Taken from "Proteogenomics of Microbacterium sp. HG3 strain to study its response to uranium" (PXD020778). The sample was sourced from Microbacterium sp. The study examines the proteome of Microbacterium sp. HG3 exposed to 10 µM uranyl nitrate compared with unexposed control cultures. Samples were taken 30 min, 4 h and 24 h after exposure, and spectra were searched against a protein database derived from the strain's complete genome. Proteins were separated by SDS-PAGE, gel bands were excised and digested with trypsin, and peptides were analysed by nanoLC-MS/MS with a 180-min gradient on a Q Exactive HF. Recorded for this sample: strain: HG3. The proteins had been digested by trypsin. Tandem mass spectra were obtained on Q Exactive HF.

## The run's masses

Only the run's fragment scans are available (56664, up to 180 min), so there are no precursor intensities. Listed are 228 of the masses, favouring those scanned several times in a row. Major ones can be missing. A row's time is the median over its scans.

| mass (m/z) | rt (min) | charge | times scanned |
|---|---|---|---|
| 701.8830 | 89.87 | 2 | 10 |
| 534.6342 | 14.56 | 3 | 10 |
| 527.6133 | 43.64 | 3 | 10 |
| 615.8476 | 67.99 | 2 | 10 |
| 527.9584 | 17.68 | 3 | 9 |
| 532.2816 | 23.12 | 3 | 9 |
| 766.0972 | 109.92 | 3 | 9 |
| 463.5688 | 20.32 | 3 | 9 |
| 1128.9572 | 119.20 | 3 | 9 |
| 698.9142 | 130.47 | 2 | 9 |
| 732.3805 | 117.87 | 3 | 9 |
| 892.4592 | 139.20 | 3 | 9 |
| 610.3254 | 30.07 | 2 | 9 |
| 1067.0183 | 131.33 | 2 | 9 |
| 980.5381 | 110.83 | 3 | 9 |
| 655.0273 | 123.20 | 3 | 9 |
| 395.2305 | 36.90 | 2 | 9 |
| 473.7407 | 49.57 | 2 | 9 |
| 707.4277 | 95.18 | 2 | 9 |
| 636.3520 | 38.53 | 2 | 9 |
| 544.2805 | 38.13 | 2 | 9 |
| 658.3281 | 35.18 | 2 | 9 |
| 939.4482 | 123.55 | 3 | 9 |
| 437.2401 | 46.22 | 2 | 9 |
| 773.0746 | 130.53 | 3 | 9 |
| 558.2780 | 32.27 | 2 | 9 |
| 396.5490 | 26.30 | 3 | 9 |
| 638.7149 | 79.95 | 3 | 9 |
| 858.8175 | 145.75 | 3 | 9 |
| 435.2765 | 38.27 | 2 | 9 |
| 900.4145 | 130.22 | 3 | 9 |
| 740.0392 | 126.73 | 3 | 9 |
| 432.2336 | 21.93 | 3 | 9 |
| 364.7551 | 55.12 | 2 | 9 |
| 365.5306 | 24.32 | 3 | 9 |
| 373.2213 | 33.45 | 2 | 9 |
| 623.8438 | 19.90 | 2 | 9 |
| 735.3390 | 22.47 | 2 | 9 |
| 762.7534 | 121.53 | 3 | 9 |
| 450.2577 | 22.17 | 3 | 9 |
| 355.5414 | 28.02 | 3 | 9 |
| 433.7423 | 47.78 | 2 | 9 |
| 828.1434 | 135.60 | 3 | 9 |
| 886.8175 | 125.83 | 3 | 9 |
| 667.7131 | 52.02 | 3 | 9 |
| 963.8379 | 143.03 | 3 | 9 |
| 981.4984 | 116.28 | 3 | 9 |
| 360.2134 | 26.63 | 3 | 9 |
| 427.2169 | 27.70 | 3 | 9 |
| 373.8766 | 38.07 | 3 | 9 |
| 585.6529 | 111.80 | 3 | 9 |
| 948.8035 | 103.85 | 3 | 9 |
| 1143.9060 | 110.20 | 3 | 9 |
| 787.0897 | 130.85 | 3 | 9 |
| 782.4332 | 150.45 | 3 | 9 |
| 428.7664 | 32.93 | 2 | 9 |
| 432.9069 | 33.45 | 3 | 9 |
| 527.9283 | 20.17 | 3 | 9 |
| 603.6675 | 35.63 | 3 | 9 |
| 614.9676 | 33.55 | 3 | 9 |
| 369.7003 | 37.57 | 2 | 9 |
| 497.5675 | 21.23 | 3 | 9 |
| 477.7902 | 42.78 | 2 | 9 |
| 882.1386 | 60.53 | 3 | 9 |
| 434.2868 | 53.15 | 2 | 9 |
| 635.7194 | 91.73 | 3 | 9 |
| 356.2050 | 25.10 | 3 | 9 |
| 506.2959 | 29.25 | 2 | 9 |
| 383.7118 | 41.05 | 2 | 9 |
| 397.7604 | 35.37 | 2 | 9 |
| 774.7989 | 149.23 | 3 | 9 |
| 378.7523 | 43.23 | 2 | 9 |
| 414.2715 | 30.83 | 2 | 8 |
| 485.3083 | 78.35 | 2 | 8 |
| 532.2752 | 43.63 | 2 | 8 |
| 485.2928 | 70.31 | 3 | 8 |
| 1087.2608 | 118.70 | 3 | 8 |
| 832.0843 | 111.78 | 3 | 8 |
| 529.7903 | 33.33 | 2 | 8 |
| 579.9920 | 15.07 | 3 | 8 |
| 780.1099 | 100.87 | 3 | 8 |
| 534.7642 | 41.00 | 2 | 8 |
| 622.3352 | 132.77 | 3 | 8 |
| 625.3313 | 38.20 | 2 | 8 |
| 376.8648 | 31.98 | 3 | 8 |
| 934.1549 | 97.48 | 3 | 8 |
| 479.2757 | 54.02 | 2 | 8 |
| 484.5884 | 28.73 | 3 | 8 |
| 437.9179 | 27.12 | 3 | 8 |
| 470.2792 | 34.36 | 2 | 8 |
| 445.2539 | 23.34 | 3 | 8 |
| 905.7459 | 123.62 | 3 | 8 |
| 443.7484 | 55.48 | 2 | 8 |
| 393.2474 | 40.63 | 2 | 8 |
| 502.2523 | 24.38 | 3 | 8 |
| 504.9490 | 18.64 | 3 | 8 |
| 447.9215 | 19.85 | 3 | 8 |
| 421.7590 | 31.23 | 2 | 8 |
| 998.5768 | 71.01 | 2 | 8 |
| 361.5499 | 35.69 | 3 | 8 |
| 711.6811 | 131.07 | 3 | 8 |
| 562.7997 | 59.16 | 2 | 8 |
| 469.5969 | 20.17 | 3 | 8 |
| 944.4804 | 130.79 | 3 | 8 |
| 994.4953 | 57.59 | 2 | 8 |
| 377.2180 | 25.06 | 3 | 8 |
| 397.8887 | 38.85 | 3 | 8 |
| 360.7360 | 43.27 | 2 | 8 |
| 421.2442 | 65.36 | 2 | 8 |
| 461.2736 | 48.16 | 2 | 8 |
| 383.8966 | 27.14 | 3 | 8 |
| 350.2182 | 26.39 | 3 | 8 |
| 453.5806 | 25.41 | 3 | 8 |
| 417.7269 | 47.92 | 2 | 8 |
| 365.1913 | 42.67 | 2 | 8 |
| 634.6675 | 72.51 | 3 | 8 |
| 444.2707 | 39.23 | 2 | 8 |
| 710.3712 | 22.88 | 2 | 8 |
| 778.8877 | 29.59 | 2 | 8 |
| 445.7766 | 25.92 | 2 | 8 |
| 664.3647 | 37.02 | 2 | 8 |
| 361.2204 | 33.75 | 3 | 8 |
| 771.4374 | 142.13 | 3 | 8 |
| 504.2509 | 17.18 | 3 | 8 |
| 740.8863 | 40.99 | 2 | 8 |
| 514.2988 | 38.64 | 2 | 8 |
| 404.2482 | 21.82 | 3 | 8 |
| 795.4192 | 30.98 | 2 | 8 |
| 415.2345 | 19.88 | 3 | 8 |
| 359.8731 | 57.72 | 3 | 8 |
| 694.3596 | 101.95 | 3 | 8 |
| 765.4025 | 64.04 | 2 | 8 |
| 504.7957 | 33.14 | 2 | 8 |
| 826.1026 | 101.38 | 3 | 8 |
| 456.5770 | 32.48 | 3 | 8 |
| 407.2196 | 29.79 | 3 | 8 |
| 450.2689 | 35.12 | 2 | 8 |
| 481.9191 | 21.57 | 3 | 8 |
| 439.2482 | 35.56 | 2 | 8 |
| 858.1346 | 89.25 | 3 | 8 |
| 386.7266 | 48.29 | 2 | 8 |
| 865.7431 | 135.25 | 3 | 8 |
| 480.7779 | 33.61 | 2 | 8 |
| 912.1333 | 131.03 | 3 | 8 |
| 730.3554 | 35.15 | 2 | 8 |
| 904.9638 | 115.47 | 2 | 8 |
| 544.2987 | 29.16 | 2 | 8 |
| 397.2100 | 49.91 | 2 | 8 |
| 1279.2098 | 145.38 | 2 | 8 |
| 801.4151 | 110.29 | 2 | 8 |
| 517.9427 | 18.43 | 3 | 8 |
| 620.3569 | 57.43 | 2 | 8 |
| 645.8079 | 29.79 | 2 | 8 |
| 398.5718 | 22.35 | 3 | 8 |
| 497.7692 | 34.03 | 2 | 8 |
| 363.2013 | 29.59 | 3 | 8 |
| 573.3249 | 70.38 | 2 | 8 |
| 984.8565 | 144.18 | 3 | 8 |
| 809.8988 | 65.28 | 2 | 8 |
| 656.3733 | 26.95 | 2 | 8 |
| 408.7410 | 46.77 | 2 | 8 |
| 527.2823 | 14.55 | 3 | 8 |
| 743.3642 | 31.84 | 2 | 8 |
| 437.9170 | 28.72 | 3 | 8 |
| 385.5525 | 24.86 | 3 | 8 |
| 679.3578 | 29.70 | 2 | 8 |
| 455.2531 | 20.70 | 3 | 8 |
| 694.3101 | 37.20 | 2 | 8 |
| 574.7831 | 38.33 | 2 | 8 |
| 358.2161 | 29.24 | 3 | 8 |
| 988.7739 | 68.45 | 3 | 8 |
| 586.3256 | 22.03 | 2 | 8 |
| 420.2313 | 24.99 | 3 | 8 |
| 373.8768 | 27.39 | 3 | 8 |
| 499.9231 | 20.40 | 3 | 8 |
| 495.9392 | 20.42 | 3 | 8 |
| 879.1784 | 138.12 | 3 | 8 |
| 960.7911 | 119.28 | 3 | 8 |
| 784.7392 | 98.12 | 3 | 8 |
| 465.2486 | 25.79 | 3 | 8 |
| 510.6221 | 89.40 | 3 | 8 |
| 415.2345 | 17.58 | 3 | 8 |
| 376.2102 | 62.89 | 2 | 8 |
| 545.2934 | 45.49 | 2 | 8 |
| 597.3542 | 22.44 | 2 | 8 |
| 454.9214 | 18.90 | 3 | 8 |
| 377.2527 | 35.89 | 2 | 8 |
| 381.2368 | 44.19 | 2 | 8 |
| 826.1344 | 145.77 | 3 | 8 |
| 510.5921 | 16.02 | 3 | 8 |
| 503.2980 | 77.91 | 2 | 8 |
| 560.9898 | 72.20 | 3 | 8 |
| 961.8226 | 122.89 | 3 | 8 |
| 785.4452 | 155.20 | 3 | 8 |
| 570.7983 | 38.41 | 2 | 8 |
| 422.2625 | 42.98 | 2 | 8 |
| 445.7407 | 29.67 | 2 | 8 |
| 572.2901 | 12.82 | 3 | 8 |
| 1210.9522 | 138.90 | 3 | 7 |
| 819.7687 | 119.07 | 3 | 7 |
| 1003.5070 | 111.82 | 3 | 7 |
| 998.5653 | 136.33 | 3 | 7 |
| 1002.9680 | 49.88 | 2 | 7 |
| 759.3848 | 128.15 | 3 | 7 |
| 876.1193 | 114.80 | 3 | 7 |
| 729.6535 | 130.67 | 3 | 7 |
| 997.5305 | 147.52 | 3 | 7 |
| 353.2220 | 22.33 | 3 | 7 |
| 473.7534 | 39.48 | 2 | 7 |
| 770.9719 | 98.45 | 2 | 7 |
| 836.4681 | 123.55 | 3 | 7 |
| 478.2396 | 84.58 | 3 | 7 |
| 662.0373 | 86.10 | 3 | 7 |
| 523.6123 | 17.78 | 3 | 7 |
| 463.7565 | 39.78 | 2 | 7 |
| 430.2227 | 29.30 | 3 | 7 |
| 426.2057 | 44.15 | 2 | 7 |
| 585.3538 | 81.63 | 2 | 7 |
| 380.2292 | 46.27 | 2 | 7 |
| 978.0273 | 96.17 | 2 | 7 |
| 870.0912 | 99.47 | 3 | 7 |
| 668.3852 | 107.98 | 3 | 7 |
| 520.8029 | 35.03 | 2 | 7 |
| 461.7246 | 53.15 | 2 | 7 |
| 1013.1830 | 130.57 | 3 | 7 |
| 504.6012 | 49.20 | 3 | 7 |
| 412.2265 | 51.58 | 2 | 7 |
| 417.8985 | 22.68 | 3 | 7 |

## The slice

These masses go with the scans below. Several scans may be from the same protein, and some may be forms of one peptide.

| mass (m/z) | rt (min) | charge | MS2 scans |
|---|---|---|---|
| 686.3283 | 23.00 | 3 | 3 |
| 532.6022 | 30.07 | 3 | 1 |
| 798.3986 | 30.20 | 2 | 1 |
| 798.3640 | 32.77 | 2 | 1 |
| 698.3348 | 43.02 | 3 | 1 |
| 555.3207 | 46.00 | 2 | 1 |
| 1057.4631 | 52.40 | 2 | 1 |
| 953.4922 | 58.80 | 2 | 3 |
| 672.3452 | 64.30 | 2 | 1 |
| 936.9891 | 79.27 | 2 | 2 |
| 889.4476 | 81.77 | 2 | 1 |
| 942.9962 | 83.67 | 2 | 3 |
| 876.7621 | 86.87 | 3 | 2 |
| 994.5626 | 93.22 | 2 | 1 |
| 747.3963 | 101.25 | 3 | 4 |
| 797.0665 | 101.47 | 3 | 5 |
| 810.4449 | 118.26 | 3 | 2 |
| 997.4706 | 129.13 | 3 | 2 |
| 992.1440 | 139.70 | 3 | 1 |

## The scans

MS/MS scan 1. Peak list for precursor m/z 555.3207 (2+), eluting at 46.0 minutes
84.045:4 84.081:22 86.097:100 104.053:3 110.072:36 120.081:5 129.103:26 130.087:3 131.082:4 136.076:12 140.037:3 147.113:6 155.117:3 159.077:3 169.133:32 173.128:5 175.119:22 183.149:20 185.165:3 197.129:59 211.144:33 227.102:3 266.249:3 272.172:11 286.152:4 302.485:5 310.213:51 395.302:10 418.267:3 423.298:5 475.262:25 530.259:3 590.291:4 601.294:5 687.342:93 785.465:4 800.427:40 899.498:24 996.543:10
What each peak is: L/I immonium 86.097, int AS-CO 131.082, int AS 159.077, int PV-CO 169.133, y1 175.119, a2 183.149, int PV 197.129, b2 211.144, b3 310.213, a4 395.302, b4 423.298, y5 475.262, y6 590.291, y7 687.342, y8 800.427, y9 899.498, y10 996.543
Sequence: IPVLPDAAASR, 99%

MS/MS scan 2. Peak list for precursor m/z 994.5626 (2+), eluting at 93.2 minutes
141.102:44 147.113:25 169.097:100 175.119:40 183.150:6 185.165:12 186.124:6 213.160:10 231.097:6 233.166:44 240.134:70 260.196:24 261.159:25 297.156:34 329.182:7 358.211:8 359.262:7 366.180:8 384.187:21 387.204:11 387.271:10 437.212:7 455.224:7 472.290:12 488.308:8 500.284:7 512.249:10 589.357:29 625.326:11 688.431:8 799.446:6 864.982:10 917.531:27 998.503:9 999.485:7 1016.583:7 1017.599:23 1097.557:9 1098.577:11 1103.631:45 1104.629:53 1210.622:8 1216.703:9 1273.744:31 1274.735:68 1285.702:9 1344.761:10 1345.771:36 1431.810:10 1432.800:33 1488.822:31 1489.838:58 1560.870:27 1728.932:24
What each peak is: y1 147.113, a2 233.166, int PAA 240.134, y2 260.196, b2 261.159, int PAAG 297.156, int VTQ 329.182, b3 358.211, y3 359.262, int PAAGS 384.187, int PAAGSA 455.224, a5 472.290, y4 488.308, b5 500.284, y5 589.357, y6 688.431, y7-NH3 799.446, y8 917.531, y9 1016.583, y10 1103.631, y10 M+1 1104.629, y11 1216.703, y12 1273.744, y13 1344.761, y14 1431.810, y15 1488.822, b18 1728.932
Sequence: FLPAAGSAGLSVTQVTEVLK, 90%

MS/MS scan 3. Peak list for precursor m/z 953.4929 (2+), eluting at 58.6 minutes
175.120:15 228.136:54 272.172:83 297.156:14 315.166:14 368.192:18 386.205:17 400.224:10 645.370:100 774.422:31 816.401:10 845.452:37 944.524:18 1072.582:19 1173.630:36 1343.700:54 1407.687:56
What each peak is: y1 175.120, b2 228.136, y2 272.172, b3-H2O 297.156, b3 315.166, b4-H2O 368.192, b4 386.205, y5 645.370, y6 774.422, b8-H2O 816.401, y7 845.452, y8 944.524, y9 1072.582, y10 1173.630, y12-CH4SO 1343.700, y12 1407.687
Sequence: VQSAISM[+15.9949]TQVAEPYIPR, 99%

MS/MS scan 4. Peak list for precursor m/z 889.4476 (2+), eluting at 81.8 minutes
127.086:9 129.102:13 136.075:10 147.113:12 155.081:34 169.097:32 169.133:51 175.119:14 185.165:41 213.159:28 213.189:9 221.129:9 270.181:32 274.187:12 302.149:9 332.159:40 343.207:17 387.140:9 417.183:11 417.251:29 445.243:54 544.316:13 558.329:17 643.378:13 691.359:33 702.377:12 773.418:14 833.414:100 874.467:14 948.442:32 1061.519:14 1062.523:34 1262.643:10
What each peak is: Y immonium 136.075, y1 175.119, a2 185.165, b2 213.159, b3 270.181, y3 343.207, y7 833.414, y8 948.442, y9 1061.519, y9 M+1 1062.523
Sequence: VLGMDTVIDPYTEPAR at M+1, 90%

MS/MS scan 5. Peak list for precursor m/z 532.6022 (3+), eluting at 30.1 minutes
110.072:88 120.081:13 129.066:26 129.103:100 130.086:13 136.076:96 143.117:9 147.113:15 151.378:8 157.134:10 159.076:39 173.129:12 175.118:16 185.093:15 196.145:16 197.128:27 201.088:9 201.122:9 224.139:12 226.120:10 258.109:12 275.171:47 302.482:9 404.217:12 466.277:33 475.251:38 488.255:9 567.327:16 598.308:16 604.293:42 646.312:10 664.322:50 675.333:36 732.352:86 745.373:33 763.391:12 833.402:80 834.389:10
What each peak is: int GA 129.066, y1-H2O 129.103, y1-NH3 130.086, Y immonium 136.076, y1 147.113, int AS 159.076, int AE 201.088, y2-NH3 201.122, b2-H2O 226.120, int GAE 258.109, y3 275.171, y4 404.217, y5 475.251, y6 604.293, b6-H2O 646.312, b6 664.322, y7 675.333, y8 732.352, b7 763.391, y9 833.402
Sequence: DKVASYVTGAEAEGAK, 99%

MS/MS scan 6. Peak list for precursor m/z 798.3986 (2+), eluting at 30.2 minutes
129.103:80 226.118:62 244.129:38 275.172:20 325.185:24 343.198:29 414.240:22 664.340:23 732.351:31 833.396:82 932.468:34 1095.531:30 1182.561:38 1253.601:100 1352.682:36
Same neutral mass as scan 5, in a different charge state and at about the same time. Recurring here: that scan's y3, y8 and y9.
What each peak is: y1-H2O 129.103, b2-H2O 226.118, b2 244.129, y3 275.172, b3-H2O 325.185, b3 343.198, b4 414.240, y8 732.351, y9 833.396, y10 932.468, y11 1095.531, y12 1182.561, y13 1253.601, y14 1352.682
Sequence: DKVASYVTGAEAEGAK, 99%

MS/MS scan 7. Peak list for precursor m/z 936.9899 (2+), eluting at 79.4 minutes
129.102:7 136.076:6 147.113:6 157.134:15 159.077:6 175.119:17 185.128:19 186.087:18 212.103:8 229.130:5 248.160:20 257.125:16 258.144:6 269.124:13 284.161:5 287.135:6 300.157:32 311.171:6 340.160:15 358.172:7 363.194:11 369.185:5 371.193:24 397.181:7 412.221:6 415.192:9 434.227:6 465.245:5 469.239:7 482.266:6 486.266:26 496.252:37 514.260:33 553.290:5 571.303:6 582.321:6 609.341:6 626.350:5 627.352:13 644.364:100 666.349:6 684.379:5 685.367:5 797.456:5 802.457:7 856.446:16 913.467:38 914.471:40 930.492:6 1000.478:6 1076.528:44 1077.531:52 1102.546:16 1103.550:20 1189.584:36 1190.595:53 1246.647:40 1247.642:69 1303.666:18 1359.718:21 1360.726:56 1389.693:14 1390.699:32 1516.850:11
What each peak is: y1-H2O 129.102, Y immonium 136.076, y1 147.113, int TG 159.077, b3 186.087, a4 229.130, y2 248.160, b4 257.125, int TGV 258.144, int GGAT 287.135, b5-H2O 340.160, b5 358.172, y3 363.194, b6-H2O 397.181, b6 415.192, y4 434.227, a7 486.266, b7-H2O 496.252, b7 514.260, b8-H2O 609.341, y6-H2O 626.350, b8 627.352, y6 644.364, b9-H2O 666.349, b9 684.379, b10 797.456, y8 856.446, y9 913.467, y9 M+1 914.471, y10 1076.528, y10 M+1 1077.531, y12 1246.647, y13 1359.718
Sequence: AGGATGVIGIYGPDPLADTK, 99%
Likely interfering peptide: ALDALSLSGDEATGANIVR (2+), giving y1 175.119, b2 185.128, b3 300.157, b4 371.193, y11 1102.546, y12 1189.584, y14 1389.693

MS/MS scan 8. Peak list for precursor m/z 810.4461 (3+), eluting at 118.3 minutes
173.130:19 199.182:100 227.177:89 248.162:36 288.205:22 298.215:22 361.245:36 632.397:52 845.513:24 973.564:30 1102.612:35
What each peak is: a2 199.182, b2 227.177, y2 248.162, b3 298.215, y3 361.245, y6 632.397, y8 845.513, y9 973.564, y10 1102.612
Sequence: LLAAADVTVDASSLEQNVTAVLTK, 90%

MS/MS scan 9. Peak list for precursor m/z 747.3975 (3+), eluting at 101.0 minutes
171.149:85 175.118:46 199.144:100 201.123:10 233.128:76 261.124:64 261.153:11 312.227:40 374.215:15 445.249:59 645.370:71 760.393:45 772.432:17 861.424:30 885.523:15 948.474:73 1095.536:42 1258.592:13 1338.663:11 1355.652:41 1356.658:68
What each peak is: a2 171.149, y1 175.118, b2 199.144, int TV 201.123, int PY-CO 233.128, int PY 261.124, b3 312.227, y3 374.215, y4 445.249, y6 645.370, y7 760.393, b9 772.432, b10 885.523, y9 948.474, y10 1095.536, y11 1258.592, y12 1355.652, y12 M+1 1356.658
Sequence: VVIFGAGAGLPYFSTDTVAAQR, 99%

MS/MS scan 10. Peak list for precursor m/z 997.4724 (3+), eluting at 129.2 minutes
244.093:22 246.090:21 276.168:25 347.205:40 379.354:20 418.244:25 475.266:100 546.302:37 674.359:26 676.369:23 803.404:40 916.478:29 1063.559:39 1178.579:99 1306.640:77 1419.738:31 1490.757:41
What each peak is: int QD 244.093, int MN 246.090, y2 276.168, y3 347.205, y4 418.244, y5 475.266, y6 546.302, y7 674.359, y8 803.404, y9 916.478, y10 1063.559, y11 1178.579, y12 1306.640, y13 1419.738, y14 1490.757
Sequence: ADYM[+15.9949]GMLGTVMNSLALQDFLEQAGAATR, 35%; or ADYMGM[+15.9949]LGTVMNSLALQDFLEQAGAATR, 30%; or ADYMGMLGTVM[+15.9949]NSLALQDFLEQAGAATR, 25%
Positional isomers that this scan does not fully resolve.

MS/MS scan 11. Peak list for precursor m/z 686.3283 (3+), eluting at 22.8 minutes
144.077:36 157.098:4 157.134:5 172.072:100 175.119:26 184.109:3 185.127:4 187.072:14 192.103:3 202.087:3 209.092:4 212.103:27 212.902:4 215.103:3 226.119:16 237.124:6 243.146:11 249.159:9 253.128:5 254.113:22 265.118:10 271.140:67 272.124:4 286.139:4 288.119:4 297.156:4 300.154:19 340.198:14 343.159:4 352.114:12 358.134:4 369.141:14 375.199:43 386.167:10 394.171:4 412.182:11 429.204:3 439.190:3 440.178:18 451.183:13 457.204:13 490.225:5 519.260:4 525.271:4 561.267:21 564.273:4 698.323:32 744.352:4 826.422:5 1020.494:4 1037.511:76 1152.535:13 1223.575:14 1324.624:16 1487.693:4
What each peak is: a2 144.077, int GV 157.098, int AI-CO 157.134, b2 172.072, y1 175.119, int PN-CO 184.109, int AI 185.127, int DA 187.072, int PN 212.103, int VD 215.103, int YT-CO 237.124, a3 243.146, b3-H2O 253.128, b3-NH3 254.113, int YT 265.118, b3 271.140, int GVD 272.124, int VDA 286.139, int TAD 288.119, int DAI 300.154, int PNK 340.198, int GVDA 343.159, b4-NH3 369.141, y3 375.199, b4 386.167, b5-H2O 439.190, b5-NH3 440.178, int YTAD 451.183, b5 457.204, y4 490.225, y9²⁺ 519.260, y5 561.267, y6 698.323, y13²⁺ 744.352, y7 826.422, y9-NH3 1020.494, y9 1037.511, y10 1152.535, y11 1223.575, y12 1324.624, y13 1487.693
Sequence: NGVDAIYTADPNKHADAER, 99%

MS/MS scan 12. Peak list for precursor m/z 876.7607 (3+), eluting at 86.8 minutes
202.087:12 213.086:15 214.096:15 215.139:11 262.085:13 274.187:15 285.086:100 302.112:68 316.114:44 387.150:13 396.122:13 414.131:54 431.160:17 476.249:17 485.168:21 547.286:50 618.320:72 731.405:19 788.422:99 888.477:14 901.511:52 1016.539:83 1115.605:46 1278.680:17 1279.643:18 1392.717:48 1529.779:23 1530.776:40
What each peak is: b2 302.112, int DEA 316.114, int DEAA 387.150, b3 431.160, y4 476.249, y5 547.286, y6 618.320, y7 731.405, y8 788.422, y9 901.511, y10 1016.539, y11 1115.605, y12 1278.680, y13 1392.717, y14 1529.779, y14 M+1 1530.776
Sequence: WDEAAGEIVQHNYVDLGIAAATER, 99%

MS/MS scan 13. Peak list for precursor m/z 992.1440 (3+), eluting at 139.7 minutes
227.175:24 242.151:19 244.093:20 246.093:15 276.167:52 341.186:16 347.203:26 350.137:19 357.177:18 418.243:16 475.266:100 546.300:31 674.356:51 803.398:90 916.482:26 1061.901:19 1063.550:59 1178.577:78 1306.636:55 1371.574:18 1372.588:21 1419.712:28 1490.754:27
What each peak is: int LQ 242.151, int QD 244.093, y2 276.167, y3 347.203, b3 350.137, int LQD 357.177, y4 418.243, y5 475.266, y6 546.300, y7 674.356, y8 803.398, y9 916.482, y10 1063.550, y11 1178.577, y12 1306.636, b13 1371.574, b13 M+1 1372.588, y13 1419.712, y14 1490.754
Sequence: ADYM[+15.9949]GMLGTVMNALALQDFLEQAGAATR, 55%; or ADYMGMLGTVMNSLALQDFLEQAGAATR, 35%
Different peptides fit this precursor.

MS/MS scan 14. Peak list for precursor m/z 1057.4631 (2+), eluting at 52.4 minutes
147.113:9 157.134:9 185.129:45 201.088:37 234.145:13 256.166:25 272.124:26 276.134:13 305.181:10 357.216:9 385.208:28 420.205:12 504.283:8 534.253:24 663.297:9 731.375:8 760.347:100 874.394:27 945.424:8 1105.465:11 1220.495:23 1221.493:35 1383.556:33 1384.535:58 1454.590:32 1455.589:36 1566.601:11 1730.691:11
What each peak is: y1 147.113, a2 157.134, b2 185.129, int AE 201.088, y2 234.145, b3 256.166, int AAE 272.124, int FQ 276.134, y3 305.181, a4 357.216, b4 385.208, y4 420.205, y5 534.253, y6 663.297, b7 731.375, y7 760.347, y8 874.394, y9 945.424, y10 1105.465, y11 1220.495, y12 1383.556, y13 1454.590, y13 M+1 1455.589
Sequence: LAAEFQAYDC[+57.0215]ANPENDASK, 99%

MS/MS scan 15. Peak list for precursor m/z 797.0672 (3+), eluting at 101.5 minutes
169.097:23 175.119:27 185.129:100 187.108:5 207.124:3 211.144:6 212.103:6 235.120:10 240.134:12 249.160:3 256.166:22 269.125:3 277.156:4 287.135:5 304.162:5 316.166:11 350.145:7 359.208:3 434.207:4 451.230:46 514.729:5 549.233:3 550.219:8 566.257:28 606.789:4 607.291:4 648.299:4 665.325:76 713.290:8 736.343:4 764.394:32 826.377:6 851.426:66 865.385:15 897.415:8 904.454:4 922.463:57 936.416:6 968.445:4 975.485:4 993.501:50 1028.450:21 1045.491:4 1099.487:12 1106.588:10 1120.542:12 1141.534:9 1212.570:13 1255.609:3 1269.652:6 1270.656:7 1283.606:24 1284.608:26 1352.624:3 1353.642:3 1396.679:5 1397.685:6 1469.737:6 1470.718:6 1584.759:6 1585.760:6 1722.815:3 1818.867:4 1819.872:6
What each peak is: int AP 169.097, y1 175.119, b2 185.129, int SV 187.108, int PH-CO 207.124, int PH 235.120, int APA 240.134, int YL-CO 249.160, b3 256.166, int YL 277.156, y2-NH3 287.135, y2 304.162, int PAF 316.166, int PHD 350.145, y3-NH3 434.207, y3 451.230, y4-NH3 549.233, y4 566.257, y5-NH3 648.299, y5 665.325, int PHDAEY 713.290, y6 764.394, y7 851.426, y8-H2O 904.454, y8 922.463, y9-H2O 975.485, y9 993.501, y10 1106.588, b11 1120.542, a12 1255.609, y11 1269.652, y11 M+1 1270.656, b12 1283.606, b12 M+1 1284.608, b13 1396.679, b13 M+1 1397.685, y13 1469.737, y14 1584.759, y14 M+1 1585.760, y16 1818.867, y16 M+1 1819.872
Sequence: ALAPAFPHDAEYLAASVVDFER, 99%

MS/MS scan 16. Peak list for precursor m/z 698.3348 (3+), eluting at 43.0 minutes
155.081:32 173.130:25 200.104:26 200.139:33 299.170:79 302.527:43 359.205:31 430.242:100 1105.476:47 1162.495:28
What each peak is: int GP 155.081, b2 200.104, b3 299.170, y3 359.205, y4 430.242, y11 1105.476, y12 1162.495
Sequence: QAVPASIYTGPSSDSSDAPSR, 90%

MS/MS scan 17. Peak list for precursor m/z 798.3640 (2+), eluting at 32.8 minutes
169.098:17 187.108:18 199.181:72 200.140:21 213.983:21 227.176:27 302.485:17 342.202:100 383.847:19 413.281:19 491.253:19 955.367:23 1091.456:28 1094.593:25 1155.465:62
What each peak is: a2 199.181, b2 227.176, b3 342.202, y4 491.253, y8 955.367, y10-CH4SO 1091.456, y10 1155.465
Sequence: ILDVAEDM[+15.9949]SDTQSR, 90%

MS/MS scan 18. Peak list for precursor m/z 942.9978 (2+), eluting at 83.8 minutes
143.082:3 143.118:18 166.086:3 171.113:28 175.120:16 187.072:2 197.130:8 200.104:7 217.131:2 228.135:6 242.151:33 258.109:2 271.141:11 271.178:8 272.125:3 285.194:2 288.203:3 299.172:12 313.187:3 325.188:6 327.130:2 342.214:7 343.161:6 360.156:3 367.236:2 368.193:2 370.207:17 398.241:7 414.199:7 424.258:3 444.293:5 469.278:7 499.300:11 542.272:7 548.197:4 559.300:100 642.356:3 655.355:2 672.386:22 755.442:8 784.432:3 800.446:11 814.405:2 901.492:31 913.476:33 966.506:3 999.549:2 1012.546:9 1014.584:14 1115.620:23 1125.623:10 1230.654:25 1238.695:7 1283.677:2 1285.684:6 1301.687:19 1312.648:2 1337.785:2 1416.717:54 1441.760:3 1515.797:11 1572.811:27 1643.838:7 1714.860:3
What each peak is: int AA 143.082, a2 143.118, b2 171.113, y1 175.120, int AAG 200.104, int AGV 228.135, b3 242.151, int GVD 272.125, a4 285.194, int VAAG 299.172, b4 313.187, a5 342.214, int AGVD 343.161, b5 370.207, b6 469.278, y4-NH3 542.272, y4 559.300, y5-NH3 655.355, y5 672.386, y6 800.446, y7 901.492, b11-H2O 966.506, y8 1014.584, y9 1115.620, y10 1230.654, y11-H2O 1283.677, y11 1301.687, y12 1416.717, y13 1515.797, y14 1572.811, y15 1643.838, y16 1714.860
Sequence: AVAAGVDADTLTQIPTWR, 99%
Likely interfering peptide: DAASVGVTASLEGIDPAGVR (2+), giving b2 187.072, b3 258.109, y5 499.300, y8 784.432, y9 913.476, y13 1285.684, y15 1441.760

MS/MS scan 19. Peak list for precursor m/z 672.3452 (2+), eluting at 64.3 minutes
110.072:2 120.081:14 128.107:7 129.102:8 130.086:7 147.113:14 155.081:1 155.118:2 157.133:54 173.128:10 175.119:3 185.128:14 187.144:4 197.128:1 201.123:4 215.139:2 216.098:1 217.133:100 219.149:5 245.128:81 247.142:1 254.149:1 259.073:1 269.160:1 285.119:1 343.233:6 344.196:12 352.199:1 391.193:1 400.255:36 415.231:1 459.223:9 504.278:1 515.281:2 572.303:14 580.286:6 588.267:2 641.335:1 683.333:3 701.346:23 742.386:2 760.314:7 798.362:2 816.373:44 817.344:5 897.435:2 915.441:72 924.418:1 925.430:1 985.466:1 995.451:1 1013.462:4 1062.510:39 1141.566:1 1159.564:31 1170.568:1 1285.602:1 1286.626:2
What each peak is: F immonium 120.081, y1-H2O 129.102, y1-NH3 130.086, y1 147.113, int GP 155.081, a2 157.133, b2 185.128, int PV 197.128, int PF-CO 217.133, int FV-CO 219.149, int PF 245.128, int FV 247.142, int GPV 254.149, y3 343.233, int PFV 344.196, y4 400.255, int PFVD 459.223, y5 515.281, y6 572.303, y11²⁺ 580.286, int PFVDE 588.267, y7-H2O 683.333, y7 701.346, y8-H2O 798.362, y8 816.373, y9-H2O 897.435, y9 915.441, y10 1062.510, y11 1159.564
Sequence: AIPFVDEGDGPVK, 99%
Likely interfering peptide: VTGGSITLDGEELTHLSER (3+), giving y1 175.119, b2 201.123, y3 391.193, y4 504.278, y5 641.335, y6 742.386, y10 1170.568, y11 1285.602

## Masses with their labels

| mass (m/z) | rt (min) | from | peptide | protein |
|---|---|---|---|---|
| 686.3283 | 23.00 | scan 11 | NGVDAIYTADPNKHADAER | pyrH |
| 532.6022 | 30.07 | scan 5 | DKVASYVTGAEAEGAK | - |
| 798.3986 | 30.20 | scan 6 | DKVASYVTGAEAEGAK | - |
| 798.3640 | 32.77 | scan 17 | ILDVAEDM[+15.9949]SDTQSR | Aspartate carbamoyltransferase catalytic subunit (A0ACD4BAG2) |
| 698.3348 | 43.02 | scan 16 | QAVPASIYTGPSSDSSDAPSR | - |
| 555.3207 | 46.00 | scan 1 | IPVLPDAAASR | - |
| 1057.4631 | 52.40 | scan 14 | LAAEFQAYDC[+57.0215]ANPENDASK | - |
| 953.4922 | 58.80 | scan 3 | VQSAISM[+15.9949]TQVAEPYIPR | pyrH |
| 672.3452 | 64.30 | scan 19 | AIPFVDEGDGPVK | Alpha/beta hydrolase (A0ACD4B3A5) |
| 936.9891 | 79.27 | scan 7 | AGGATGVIGIYGPDPLADTK | - |
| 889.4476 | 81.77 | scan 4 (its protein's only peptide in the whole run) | VLGMDTVIDPYTEPAR at M+1 | Sugar phosphate isomerase/epimerase (A0AAJ5SKD1) (rests on one peptide) |
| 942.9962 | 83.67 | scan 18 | AVAAGVDADTLTQIPTWR | - |
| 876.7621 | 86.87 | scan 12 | WDEAAGEIVQHNYVDLGIAAATER | - |
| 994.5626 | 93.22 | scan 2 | FLPAAGSAGLSVTQVTEVLK | - |
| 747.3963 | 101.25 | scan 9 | VVIFGAGAGLPYFSTDTVAAQR | pyrH |
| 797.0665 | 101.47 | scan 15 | ALAPAFPHDAEYLAASVVDFER | - |
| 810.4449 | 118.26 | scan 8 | LLAAADVTVDASSLEQNVTAVLTK | - |
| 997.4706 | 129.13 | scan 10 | ADYM[+15.9949]GMLGTVMNSLALQDFLEQAGAATR (site uncertain) | a variant or close relative of pyrH |
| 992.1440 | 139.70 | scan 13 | ADYM[+15.9949]GMLGTVMNALALQDFLEQAGAATR (uncertain) | pyrH, if the peptide is right |

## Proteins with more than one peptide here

- Scans 3, 9, 10 and 11: 4 peptides of UMP kinase (pyrH, A0ACD4B1L8, Microbacterium maritypicum) or of its close relatives. Scan 13 may belong here too.